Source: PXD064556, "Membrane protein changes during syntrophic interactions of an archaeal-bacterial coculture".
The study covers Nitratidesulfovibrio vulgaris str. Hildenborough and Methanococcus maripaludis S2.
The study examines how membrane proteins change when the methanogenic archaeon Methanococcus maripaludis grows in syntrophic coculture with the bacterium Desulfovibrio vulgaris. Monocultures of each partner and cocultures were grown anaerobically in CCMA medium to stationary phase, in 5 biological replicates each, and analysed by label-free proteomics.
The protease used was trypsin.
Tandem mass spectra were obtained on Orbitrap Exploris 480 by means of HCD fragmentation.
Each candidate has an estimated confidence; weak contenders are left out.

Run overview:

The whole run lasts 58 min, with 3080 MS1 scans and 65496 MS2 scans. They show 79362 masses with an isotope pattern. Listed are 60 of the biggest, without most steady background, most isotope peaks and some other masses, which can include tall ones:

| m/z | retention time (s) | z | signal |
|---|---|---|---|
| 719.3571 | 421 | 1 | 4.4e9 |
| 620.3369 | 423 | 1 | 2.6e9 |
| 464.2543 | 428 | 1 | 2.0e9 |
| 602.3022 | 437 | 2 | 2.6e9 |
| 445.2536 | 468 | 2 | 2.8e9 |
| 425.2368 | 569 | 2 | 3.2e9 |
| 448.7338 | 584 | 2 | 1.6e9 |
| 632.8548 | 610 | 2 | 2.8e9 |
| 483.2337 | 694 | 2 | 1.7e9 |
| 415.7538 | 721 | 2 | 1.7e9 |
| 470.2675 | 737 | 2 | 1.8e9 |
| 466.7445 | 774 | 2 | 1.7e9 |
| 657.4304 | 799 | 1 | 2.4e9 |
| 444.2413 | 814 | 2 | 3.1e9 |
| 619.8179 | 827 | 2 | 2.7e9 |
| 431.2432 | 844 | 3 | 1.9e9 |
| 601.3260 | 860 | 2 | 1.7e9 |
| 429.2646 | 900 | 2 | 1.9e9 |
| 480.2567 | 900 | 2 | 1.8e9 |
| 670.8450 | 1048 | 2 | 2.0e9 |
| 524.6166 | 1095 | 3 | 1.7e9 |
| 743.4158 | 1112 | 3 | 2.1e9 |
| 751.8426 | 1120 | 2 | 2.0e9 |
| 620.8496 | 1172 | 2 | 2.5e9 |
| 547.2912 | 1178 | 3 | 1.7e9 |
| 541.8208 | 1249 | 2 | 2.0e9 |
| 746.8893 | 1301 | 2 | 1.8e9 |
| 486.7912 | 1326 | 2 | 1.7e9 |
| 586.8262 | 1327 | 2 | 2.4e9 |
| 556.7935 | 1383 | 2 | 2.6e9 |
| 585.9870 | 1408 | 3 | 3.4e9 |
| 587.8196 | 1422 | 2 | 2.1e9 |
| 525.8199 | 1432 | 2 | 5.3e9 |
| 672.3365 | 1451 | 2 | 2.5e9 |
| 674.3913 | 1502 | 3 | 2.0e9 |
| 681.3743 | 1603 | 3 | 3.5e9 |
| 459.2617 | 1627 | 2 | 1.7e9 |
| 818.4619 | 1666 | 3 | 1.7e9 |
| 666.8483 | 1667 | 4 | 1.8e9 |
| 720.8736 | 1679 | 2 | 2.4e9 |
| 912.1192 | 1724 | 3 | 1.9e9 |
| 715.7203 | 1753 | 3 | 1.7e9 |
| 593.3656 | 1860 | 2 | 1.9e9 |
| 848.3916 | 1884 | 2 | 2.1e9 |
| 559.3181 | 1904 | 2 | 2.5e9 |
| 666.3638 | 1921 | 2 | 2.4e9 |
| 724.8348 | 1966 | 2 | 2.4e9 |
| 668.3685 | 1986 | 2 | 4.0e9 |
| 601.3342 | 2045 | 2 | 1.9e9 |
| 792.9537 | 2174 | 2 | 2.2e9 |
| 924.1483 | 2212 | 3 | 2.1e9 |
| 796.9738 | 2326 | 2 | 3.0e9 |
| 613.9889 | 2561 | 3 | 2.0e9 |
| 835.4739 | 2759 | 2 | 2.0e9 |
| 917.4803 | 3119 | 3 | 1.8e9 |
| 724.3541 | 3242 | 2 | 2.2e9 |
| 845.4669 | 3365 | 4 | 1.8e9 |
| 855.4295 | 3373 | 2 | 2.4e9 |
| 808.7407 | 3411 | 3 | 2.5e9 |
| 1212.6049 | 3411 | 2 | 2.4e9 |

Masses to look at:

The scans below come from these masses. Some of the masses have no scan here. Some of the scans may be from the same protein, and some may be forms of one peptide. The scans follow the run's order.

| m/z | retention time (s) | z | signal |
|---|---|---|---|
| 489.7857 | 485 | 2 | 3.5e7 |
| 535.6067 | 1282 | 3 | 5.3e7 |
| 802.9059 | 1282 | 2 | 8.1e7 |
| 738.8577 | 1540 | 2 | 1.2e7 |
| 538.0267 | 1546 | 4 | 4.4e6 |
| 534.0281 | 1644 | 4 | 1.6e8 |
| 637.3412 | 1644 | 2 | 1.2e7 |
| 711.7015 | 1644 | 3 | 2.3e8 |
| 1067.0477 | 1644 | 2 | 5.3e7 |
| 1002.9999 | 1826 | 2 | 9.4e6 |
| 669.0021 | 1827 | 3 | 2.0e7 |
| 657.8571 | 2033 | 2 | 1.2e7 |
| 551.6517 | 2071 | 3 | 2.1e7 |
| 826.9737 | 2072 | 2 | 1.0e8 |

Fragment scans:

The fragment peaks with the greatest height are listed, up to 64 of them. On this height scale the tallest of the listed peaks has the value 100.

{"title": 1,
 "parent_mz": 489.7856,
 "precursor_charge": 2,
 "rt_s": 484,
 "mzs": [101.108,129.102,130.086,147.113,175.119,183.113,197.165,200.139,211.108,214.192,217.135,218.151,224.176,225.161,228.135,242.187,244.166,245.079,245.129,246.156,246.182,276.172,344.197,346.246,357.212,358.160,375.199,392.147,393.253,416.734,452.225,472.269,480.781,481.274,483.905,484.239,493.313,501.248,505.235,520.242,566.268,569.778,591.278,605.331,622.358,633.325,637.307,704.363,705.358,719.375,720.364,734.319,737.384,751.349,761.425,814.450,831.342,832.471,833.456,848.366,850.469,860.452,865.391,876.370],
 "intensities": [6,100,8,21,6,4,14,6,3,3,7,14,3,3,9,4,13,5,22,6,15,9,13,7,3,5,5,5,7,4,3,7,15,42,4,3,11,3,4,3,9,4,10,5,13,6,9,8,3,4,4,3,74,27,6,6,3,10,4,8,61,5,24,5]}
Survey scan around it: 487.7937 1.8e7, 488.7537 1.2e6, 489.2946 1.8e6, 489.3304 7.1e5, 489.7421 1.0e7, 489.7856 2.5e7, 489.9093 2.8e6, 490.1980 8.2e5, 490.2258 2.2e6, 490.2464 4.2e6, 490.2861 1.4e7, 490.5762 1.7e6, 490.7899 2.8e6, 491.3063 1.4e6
Likeliest peptide: KIDEFKAK
ID confidence: 0.99
Annotated peaks:
y1: 147.113
y2: 218.151
y3: 346.246
y4: 493.313
y5: 622.358
y6: 737.384
y7: 850.469
b2: 242.187
b3: 357.212
b5: 633.325
b6: 761.425
b7(2+): 416.734
y1-H2O: 129.102
y1-NH3: 130.086
y2-H2O: 200.139
y5-NH3: 605.331
y6-H2O: 719.375
y6-NH3: 720.364
b2-H2O: 224.176
b2-NH3: 225.161
b7-H2O: 814.450
a1: 101.108
a2: 214.192
precursor-H2O(2+): 480.781
precursor-NH3(2+): 481.274
internal-DE: 245.079
internal-FK: 276.172
internal-IDE: 358.160
internal-DEF: 392.147
internal-DEFK: 520.242
Further peaks fit a co-eluting peptide: INNANNYR/2 at m/z 489.74, with y1 175.119, b2 228.135, y3 452.225, y4 566.268, y5 637.307, y6 751.349, y7 865.391

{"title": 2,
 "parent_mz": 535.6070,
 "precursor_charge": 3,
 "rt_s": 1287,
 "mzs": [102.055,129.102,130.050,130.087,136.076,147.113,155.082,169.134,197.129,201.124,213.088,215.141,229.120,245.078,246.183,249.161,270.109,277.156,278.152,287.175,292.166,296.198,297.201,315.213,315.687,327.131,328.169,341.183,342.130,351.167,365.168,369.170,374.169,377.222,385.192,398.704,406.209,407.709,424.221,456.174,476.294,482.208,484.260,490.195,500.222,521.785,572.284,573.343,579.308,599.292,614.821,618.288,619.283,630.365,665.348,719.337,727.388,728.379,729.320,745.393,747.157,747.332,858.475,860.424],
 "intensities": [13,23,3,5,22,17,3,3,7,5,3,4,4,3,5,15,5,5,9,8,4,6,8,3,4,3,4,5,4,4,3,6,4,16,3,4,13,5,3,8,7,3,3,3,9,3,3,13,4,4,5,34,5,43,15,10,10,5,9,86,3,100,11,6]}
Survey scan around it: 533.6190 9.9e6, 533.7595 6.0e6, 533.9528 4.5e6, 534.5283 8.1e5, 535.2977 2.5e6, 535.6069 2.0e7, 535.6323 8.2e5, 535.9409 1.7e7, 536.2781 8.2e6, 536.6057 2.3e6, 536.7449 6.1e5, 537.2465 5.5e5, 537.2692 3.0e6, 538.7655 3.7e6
Likeliest peptide: KYGGPDEIDGPVMVK
ID confidence: 0.99
Annotated peaks:
y1: 147.113
y2: 246.183
y3: 377.222
y4: 476.294
y5: 573.343
y5(2+): 287.175
y6: 630.365
y6(2+): 315.687
y7: 745.393
y8: 858.475
b2: 292.166
b4: 406.209
b6: 618.288
b7: 747.332
b7(2+): 374.169
b8: 860.424
y1-H2O: 129.102
y1-NH3: 130.087
y7-H2O: 727.388
b7-H2O: 729.320
b7-H2O(2+): 365.168
a7: 719.337
internal-GP: 155.082
internal-PV-CO: 169.134
internal-PV: 197.129
internal-ID-CO: 201.124
internal-PD: 213.088
internal-ID: 229.120
internal-DE: 245.078
internal-GPD: 270.109
internal-GGPD: 327.131
internal-PVM: 328.169
internal-PDE: 342.130
internal-GPVM: 385.192
imm E: 102.055
imm Y: 136.076

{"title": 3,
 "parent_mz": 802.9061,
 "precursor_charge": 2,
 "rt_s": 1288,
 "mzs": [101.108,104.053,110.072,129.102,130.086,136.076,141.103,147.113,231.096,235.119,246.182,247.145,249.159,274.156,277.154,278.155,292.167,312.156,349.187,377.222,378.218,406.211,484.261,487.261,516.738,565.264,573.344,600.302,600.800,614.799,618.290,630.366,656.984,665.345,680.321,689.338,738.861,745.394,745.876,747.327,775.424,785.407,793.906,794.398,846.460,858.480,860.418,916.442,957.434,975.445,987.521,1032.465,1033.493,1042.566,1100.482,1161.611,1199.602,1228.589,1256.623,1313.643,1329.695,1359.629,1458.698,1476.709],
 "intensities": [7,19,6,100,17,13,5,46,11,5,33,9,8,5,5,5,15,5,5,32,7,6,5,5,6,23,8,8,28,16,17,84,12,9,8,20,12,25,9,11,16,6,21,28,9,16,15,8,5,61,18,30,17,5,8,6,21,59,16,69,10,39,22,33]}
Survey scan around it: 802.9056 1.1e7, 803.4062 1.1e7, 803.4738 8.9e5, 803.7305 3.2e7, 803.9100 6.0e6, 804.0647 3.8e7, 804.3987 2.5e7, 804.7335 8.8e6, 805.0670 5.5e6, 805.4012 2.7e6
Same neutral mass as scan 2, at another charge and at about the same time. Recurring here: that scan's b8, y1, y2, y3, y5, y6, y7 and y8.
Likeliest peptide: KYGGPDEIDGPVMVK
ID confidence: 0.99
Annotated peaks:
y1: 147.113
y2: 246.182
y3: 377.222
y5: 573.344
y6: 630.366
y7: 745.394
y8: 858.480
y9: 987.521
y11: 1199.602
y11(2+): 600.302
y12: 1256.623
y13: 1313.643
y14: 1476.709
y14(2+): 738.861
b2: 292.167
b3: 349.187
b4: 406.211
b6: 618.290
b7: 747.327
b8: 860.418
b9: 975.445
b10: 1032.465
b10(2+): 516.738
b11(2+): 565.264
b12: 1228.589
b12(2+): 614.799
b13: 1359.629
b13(2+): 680.321
b14: 1458.698
y1-H2O: 129.102
y1-NH3: 130.086
b2-H2O: 274.156
b9-H2O: 957.434
a1: 101.108
a4: 378.218
precursor-H2O(2+): 793.906
precursor-NH3(2+): 794.398
imm M: 104.053
imm Y: 136.076

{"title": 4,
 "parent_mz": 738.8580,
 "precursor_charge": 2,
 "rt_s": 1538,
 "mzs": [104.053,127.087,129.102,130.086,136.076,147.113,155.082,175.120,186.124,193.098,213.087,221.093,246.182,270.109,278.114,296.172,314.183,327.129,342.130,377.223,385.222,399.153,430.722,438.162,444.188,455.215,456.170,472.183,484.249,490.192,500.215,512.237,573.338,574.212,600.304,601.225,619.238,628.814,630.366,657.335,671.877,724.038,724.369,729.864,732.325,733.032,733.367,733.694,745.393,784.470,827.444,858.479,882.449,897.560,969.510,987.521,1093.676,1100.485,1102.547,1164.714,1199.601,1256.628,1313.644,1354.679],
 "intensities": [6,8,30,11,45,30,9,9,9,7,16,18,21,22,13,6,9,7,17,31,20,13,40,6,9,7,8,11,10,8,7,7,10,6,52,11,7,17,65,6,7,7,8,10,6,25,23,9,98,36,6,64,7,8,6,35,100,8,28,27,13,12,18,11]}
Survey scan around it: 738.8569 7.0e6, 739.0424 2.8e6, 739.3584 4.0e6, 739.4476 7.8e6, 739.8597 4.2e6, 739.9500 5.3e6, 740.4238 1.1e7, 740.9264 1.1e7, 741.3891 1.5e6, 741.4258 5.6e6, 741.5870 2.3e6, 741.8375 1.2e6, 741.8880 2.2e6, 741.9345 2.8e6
Compared with scan 3, this peptide measures about 128.10 Da lighter. Shared peaks include that scan's y6, y7, y8, y9, y11, y11(2+), y12 and y13. Moved by the same mass: scan 3's b3 to 221.093 (b2 here), b4 to 278.114 (b3 here), b6 to 490.192 (b5 here), b7 to 619.238 (b6 here), b8 to 732.325 (b7 here).
Likeliest peptide: YGGPDEIDGPVMVK
ID confidence: 0.99
Annotated peaks:
y1: 147.113
y2: 246.182
y3: 377.223
y6: 630.366
y7: 745.393
y8: 858.479
y9: 987.521
y10: 1102.547
y11: 1199.601
y11(2+): 600.304
y12: 1256.628
y12(2+): 628.814
y13: 1313.644
b2: 221.093
b3: 278.114
b5: 490.192
b6: 619.238
b7: 732.325
b11: 1100.485
y1-H2O: 129.102
y1-NH3: 130.086
y9-H2O: 969.510
b5-H2O: 472.183
b6-H2O: 601.225
a2: 193.098
internal-GP-CO: 127.087
internal-GP: 155.082
internal-PD: 213.087
internal-GPD: 270.109
internal-GGPD: 327.129
internal-PDE: 342.130
internal-GPDE: 399.153
internal-PDEI: 455.215
imm M: 104.053
imm Y: 136.076
Further peaks fit a co-eluting peptide: GKQAPVIPLITGQR/2 at m/z 739.45, with y1 175.120, b2 186.124, b3 314.183, b4 385.222, y7 784.470, y8 897.560, y10 1093.676, y11 1164.714

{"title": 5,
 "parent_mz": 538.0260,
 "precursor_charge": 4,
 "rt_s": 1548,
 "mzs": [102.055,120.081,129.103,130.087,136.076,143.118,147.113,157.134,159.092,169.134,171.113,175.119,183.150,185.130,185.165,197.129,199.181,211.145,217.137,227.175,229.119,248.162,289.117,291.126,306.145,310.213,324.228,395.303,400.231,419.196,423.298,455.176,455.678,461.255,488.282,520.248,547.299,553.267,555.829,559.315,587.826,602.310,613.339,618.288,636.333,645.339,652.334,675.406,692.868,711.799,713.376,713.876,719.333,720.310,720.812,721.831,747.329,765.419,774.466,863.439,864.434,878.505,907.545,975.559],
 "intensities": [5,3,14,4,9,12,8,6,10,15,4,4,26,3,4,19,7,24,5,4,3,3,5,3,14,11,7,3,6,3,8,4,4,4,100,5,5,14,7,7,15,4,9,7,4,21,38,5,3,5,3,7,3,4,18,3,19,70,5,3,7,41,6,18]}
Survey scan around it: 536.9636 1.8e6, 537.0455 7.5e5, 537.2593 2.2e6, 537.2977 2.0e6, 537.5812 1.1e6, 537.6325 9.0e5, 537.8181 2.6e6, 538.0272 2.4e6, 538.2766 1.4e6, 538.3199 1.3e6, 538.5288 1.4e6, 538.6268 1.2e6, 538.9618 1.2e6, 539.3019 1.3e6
Against scan 2, the neutral mass is about 544.28 Da heavier. Shared peaks include scan 2's b6 and b7. Moved by the same mass, divided by the ion's charge: scan 2's y5(2+) to 559.315 (y10(2+) here), y6(2+) to 587.826 (y11(2+) here).
Likeliest peptide: KYGGPDEIDGPVM[Oxidation]VKFPGAR
ID confidence: 0.99
Annotated peaks:
y1: 175.119
y4: 400.231
y5: 547.299
y7: 774.466
y8(2+): 461.255
y10(2+): 559.315
y11(2+): 587.826
y12(2+): 645.339
b6: 618.288
b7: 747.329
y11-CH4SO(2+): 555.829
y12-CH4SO(2+): 613.339
y12-H2O(2+): 636.333
y16-H2O(2+): 863.439
a7: 719.333
imm E: 102.055
imm F: 120.081
imm Y: 136.076

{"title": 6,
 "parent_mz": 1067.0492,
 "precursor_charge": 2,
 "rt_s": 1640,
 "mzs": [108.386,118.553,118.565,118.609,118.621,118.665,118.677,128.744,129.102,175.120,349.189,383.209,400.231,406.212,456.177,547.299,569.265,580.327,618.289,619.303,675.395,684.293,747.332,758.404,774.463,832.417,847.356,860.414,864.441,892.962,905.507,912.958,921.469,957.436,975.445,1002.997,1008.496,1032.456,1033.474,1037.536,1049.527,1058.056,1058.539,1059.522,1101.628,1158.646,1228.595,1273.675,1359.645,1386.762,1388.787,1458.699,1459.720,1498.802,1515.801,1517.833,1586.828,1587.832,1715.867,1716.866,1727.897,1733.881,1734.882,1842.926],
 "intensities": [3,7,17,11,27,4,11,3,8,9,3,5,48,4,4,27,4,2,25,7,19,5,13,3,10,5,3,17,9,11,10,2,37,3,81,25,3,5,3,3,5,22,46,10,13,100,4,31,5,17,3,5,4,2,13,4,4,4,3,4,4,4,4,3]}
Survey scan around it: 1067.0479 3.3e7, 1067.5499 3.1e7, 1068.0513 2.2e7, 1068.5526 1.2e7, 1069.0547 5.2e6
Against scan 5, the neutral mass is about 15.99 Da lighter. The peaks in common include scan 5's b6, b7, y1, y4, y5 and y7.
Likeliest peptide: KYGGPDEIDGPVMVKFPGAR
ID confidence: 0.99
Annotated peaks:
y1: 175.120
y4: 400.231
y5: 547.299
y6: 675.395
y7: 774.463
y8: 905.507
y10: 1101.628
y11: 1158.646
y12: 1273.675
y13: 1386.762
y14: 1515.801
y14(2+): 758.404
y16: 1727.897
y16(2+): 864.441
y17(2+): 892.962
y18(2+): 921.469
y19(2+): 1002.997
b3: 349.189
b4: 406.212
b6: 618.289
b7: 747.332
b8: 860.414
b9: 975.445
b10: 1032.456
b12: 1228.595
b13: 1359.645
b14: 1458.699
b16: 1733.881
y4-NH3: 383.209
y18-NH3(2+): 912.958
b9-H2O: 957.436
b16-H2O: 1715.867
a8: 832.417
precursor-NH3(2+): 1058.539
b16-H2O 13C: 1716.866
b16 13C: 1734.882

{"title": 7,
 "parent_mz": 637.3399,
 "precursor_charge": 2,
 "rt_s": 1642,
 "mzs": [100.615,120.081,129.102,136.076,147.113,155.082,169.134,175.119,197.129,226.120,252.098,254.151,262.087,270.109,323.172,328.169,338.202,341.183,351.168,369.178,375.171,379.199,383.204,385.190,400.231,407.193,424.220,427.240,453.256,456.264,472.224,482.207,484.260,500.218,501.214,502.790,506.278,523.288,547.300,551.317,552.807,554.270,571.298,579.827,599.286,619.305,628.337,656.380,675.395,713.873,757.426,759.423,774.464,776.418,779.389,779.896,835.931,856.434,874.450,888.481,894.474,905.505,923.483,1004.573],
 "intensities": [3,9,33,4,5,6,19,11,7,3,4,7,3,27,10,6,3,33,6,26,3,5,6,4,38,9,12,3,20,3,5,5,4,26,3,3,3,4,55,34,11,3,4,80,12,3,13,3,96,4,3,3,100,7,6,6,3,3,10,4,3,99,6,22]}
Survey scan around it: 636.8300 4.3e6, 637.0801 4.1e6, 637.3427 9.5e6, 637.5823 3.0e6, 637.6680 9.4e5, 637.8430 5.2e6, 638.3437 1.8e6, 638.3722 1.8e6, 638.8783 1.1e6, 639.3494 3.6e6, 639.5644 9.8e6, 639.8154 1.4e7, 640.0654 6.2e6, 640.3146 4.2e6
Against scan 6, the neutral mass is about 859.42 Da lighter. The two peak together, so the shorter may have broken off the longer in the ion source. The peaks in common include that scan's y1, y4, y5, y6, y7 and y8. Shifted by that mass: scan 6's b12 to 369.178 (b4 here), b13 to 500.218 (b5 here), b14 to 599.286 (b6 here), b16 to 874.450 (b8 here).
Likeliest peptide: DGPVMVKFPGAR
ID confidence: 0.99
Annotated peaks:
y1: 175.119
y4: 400.231
y5: 547.300
y6: 675.395
y6(2+): 338.202
y7: 774.464
y8: 905.505
y8(2+): 453.256
y9: 1004.573
y9(2+): 502.790
y10(2+): 551.317
y11(2+): 579.827
b3: 270.109
b4: 369.178
b5: 500.218
b6: 599.286
b8: 874.450
y4-NH3: 383.204
y8-NH3: 888.481
b3-H2O: 252.098
b4-H2O: 351.168
b5-H2O: 482.207
b8-H2O: 856.434
a4: 341.183
a5: 472.224
precursor-H2O(2+): 628.337
internal-GP: 155.082
internal-PV-CO: 169.134
internal-PV: 197.129
internal-PGA: 226.120
internal-GPV: 254.151
internal-PVM: 328.169
internal-GPVM: 385.190
internal-PVMV: 427.240
internal-MVKF: 506.278
imm F: 120.081

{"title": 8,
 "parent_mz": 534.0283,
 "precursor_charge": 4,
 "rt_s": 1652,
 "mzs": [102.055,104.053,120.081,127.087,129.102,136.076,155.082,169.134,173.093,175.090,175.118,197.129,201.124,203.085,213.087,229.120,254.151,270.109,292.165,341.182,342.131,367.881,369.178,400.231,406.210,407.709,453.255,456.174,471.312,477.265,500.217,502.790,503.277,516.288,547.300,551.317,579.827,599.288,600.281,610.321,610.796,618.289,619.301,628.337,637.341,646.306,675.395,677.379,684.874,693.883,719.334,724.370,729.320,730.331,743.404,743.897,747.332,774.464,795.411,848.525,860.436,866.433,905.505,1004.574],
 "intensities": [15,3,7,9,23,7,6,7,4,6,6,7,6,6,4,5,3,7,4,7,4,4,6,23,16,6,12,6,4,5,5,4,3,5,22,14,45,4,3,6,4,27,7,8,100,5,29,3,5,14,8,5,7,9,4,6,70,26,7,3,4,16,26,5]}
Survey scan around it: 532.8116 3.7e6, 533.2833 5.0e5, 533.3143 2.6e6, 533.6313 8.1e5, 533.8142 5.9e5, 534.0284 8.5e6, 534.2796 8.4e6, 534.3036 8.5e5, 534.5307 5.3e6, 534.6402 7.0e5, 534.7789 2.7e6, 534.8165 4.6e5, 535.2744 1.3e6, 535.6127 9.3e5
Same neutral mass as scan 6, at another charge and at about the same time. Recurring here: that scan's b6, b7, y1, y4, y5, y6, y7 and y8.
Likeliest peptide: KYGGPDEIDGPVMVKFPGAR
ID confidence: 0.99
Annotated peaks:
y1: 175.118
y4: 400.231
y5: 547.300
y6: 675.395
y7: 774.464
y8: 905.505
y8(2+): 453.255
y9: 1004.574
y9(2+): 502.790
y10(2+): 551.317
y10(3+): 367.881
y11(2+): 579.827
y12(2+): 637.341
y13(2+): 693.883
b2: 292.165
b4: 406.210
b6: 618.289
b7: 747.332
y12-H2O(2+): 628.337
y13-H2O(2+): 684.874
b6-H2O: 600.281
b7-H2O: 729.320
a7: 719.334
internal-GP-CO: 127.087
internal-GP: 155.082
internal-PV-CO: 169.134
internal-PV: 197.129
internal-ID-CO: 201.124
internal-PD: 213.087
internal-ID: 229.120
internal-GPV: 254.151
internal-GPD: 270.109
internal-PDE: 342.131
internal-DGPV: 369.178
imm E: 102.055
imm M: 104.053
imm F: 120.081
imm Y: 136.076

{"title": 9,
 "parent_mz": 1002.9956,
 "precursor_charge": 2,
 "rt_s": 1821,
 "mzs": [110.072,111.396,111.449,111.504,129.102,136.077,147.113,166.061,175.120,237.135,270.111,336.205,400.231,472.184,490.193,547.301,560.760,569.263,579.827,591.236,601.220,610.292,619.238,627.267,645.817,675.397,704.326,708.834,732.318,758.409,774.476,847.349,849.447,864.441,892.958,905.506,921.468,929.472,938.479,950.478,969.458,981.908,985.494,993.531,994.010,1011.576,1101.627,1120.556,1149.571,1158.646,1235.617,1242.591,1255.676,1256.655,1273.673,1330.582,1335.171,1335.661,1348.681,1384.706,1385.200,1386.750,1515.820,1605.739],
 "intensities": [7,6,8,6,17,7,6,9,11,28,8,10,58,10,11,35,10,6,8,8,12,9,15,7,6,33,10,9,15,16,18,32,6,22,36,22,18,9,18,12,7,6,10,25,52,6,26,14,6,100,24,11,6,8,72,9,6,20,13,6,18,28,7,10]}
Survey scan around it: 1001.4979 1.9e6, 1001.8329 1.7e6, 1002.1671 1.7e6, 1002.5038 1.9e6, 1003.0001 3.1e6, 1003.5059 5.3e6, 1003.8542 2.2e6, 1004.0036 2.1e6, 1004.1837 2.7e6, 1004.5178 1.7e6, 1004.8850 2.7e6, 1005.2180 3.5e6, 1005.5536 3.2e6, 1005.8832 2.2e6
Against scan 6, the neutral mass is about 128.11 Da lighter. Recurring here: that scan's y11, y12, y13, y14, y14(2+), y16(2+), y17(2+) and y18(2+). Moved by the same mass: scan 6's b6 to 490.193 (b5 here), b7 to 619.238 (b6 here), b8 to 732.318 (b7 here), b9 to 847.349 (b8 here).
Likeliest peptide: YGGPDEIDGPVMVKFPGAR
ID confidence: 0.99
Annotated peaks:
y1: 175.120
y4: 400.231
y5: 547.301
y6: 675.397
y8: 905.506
y10: 1101.627
y11: 1158.646
y11(2+): 579.827
y12: 1273.673
y13: 1386.750
y14: 1515.820
y14(2+): 758.409
y16(2+): 864.441
y17(2+): 892.958
y18(2+): 921.468
b5: 490.193
b6: 619.238
b7: 732.318
b8: 847.349
y12-H2O: 1255.676
y12-NH3: 1256.655
b5-H2O: 472.184
b6-H2O: 601.220
a7: 704.326
internal-GPD: 270.111
internal-PDEIDG: 627.267
imm Y: 136.077

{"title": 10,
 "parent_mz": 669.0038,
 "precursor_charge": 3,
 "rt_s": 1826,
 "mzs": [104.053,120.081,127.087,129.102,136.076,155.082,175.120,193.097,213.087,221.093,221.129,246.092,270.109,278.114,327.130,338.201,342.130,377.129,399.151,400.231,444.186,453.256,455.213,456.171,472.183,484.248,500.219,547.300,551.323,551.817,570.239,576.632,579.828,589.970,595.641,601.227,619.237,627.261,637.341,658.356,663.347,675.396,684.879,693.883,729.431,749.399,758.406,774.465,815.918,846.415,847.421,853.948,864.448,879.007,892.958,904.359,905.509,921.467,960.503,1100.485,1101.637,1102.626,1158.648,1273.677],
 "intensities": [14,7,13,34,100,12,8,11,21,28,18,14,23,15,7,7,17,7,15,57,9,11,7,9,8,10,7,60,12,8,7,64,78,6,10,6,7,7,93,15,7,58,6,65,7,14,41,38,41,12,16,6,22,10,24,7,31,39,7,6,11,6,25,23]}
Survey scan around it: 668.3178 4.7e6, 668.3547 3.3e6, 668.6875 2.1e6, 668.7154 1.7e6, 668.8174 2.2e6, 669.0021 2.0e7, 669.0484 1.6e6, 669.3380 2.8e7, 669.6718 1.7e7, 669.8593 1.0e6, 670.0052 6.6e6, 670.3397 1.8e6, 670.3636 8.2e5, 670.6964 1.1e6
Same neutral mass as scan 9, at another charge and at about the same time. The peaks in common include scan 9's y8, y11, y11(2+), y12, y14(2+), y16(2+), y17(2+) and y18(2+).
Likeliest peptide: YGGPDEIDGPVMVKFPGAR
ID confidence: 0.99
Annotated peaks:
y1: 175.120
y4: 400.231
y5: 547.300
y6: 675.396
y6(2+): 338.201
y7: 774.465
y8: 905.509
y8(2+): 453.256
y11: 1158.648
y11(2+): 579.828
y12: 1273.677
y12(2+): 637.341
y13(2+): 693.883
y14(2+): 758.406
y15(2+): 815.918
y16(2+): 864.448
y16(3+): 576.632
y17(2+): 892.958
y17(3+): 595.641
y18(2+): 921.467
b2: 221.093
b3: 278.114
b6: 619.237
b11: 1100.485
y13-H2O(2+): 684.879
y14-H2O(2+): 749.399
b5-H2O: 472.183
b6-H2O: 601.227
a2: 193.097
internal-GP-CO: 127.087
internal-GP: 155.082
internal-PD: 213.087
internal-GPD: 270.109
internal-GGPD: 327.130
internal-PDE: 342.130
internal-GPDE: 399.151
internal-PDEI: 455.213
internal-PDEID: 570.239
internal-PDEIDG: 627.261
imm M: 104.053
imm F: 120.081
imm Y: 136.076

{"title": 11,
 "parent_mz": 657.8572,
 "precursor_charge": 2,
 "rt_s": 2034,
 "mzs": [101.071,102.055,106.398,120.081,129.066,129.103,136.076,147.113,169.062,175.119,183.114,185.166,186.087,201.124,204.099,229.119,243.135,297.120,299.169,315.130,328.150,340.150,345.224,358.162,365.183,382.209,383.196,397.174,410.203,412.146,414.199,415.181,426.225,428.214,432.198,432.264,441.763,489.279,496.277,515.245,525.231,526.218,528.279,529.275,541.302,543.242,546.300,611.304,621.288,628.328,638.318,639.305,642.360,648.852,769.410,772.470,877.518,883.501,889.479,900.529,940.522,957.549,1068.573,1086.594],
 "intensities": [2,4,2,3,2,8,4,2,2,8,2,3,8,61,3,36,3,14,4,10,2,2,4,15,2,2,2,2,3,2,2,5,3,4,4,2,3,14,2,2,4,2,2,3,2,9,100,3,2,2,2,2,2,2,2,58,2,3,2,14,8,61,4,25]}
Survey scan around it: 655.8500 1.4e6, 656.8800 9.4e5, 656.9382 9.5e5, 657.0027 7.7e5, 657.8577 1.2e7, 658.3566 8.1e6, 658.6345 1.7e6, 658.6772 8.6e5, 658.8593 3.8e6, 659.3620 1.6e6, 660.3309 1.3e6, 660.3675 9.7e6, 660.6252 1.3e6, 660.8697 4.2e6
Likeliest peptide: DLEGQLLGGSGLR
ID confidence: 0.99
Annotated peaks:
y1: 175.119
y3: 345.224
y5: 489.279
y6: 546.300
y8: 772.470
y9: 900.529
y10: 957.549
y11: 1086.594
b2: 229.119
b3: 358.162
b4: 415.181
b5: 543.242
b7: 769.410
y6-NH3: 529.275
y7-NH3: 642.360
y9-NH3: 883.501
y9-H2O(2+): 441.763
y10-NH3: 940.522
y11-H2O: 1068.573
b3-H2O: 340.150
b4-H2O: 397.174
b5-H2O: 525.231
b5-NH3: 526.218
b6-H2O: 638.318
b6-NH3: 639.305
a2: 201.124
a5: 515.245
precursor-H2O(2+): 648.852
internal-GQ: 186.087
internal-LE: 243.135
internal-EGQ-H2O: 297.120
internal-GQL: 299.169
internal-EGQ: 315.130
internal-LEGQ: 428.214
imm Q: 101.071
imm E: 102.055

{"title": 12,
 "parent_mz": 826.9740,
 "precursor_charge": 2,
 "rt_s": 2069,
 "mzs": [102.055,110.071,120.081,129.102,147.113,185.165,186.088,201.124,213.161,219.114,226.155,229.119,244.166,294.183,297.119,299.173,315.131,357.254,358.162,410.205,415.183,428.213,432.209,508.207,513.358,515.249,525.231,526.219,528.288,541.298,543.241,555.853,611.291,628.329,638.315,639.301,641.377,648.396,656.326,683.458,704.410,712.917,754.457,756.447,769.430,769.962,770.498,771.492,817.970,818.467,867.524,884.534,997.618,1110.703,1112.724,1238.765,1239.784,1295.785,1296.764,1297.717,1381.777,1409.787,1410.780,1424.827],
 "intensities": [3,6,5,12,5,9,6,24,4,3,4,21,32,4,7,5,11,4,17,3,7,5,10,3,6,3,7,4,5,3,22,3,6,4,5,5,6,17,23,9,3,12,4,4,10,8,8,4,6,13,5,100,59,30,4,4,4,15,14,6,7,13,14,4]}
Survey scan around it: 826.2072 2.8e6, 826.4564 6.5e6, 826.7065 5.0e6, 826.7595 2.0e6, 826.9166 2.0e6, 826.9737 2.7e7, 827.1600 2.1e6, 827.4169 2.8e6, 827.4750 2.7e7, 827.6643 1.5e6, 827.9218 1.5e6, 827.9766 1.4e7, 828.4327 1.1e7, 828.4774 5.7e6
Relative to scan 11, the neutral mass is about 338.23 Da heavier. Recurring here: scan 11's b2, b3, b4 and b5. Shifted by that mass: scan 11's y3 to 683.458 (y6 here), y6 to 884.534 (y9 here), y8 to 1110.703 (y11 here), y9 to 1238.765 (y12 here), y10 to 1295.785 (y13 here).
Likeliest peptide: DLEGQLLGGSGLRIPK
ID confidence: 0.99
Annotated peaks:
y1: 147.113
y2: 244.166
y3: 357.254
y6: 683.458
y7: 770.498
y9: 884.534
y10: 997.618
y11: 1110.703
y11(2+): 555.853
y12: 1238.765
y13: 1295.785
y13(2+): 648.396
y14: 1424.827
y14(2+): 712.917
b2: 229.119
b3: 358.162
b4: 415.183
b5: 543.241
b6: 656.326
b14: 1409.787
y1-H2O: 129.102
y2-H2O: 226.155
y14-NH3(2+): 704.410
b5-H2O: 525.231
b5-NH3: 526.219
b6-H2O: 638.315
b6-NH3: 639.301
a2: 201.124
a5: 515.249
a6: 628.329
a14: 1381.777
precursor-H2O(2+): 817.970
precursor-NH3(2+): 818.467
internal-GQ: 186.088
internal-EGQ-H2O: 297.119
internal-GQL: 299.173
internal-EGQ: 315.131
internal-LEGQ: 428.213
imm E: 102.055
b14 13C: 1410.780

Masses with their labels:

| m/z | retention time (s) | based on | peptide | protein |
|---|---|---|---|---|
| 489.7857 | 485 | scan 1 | KIDEFKAK | purP |
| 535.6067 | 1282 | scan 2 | KYGGPDEIDGPVMVK | purP |
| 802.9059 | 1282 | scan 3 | KYGGPDEIDGPVMVK | purP |
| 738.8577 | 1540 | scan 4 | YGGPDEIDGPVMVK | purP |
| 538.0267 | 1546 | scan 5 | KYGGPDEIDGPVM[Oxidation]VKFPGAR | purP |
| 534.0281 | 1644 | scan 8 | KYGGPDEIDGPVMVKFPGAR | purP |
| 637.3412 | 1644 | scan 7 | DGPVMVKFPGAR | purP |
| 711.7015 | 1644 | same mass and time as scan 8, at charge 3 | KYGGPDEIDGPVMVKFPGAR | purP |
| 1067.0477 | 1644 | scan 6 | KYGGPDEIDGPVMVKFPGAR | purP |
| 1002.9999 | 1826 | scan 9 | YGGPDEIDGPVMVKFPGAR | purP |
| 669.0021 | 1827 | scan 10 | YGGPDEIDGPVMVKFPGAR | purP |
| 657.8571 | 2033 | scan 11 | DLEGQLLGGSGLR | purP |
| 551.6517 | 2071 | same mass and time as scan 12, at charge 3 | DLEGQLLGGSGLRIPK | purP |
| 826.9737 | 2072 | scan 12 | DLEGQLLGGSGLRIPK | purP |

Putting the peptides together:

- Scans 1, 2, 3, 4, 5, 6, 7, 8, 9, 10, 11 and 12: 8 peptides of 5-formaminoimidazole-4-carboxamide-1-(beta)-D-ribofuranosyl 5'-monophosphate synthetase (purP, Q6LXH8). These scans cover residues 126-161 and 178-185 of its 361 residues.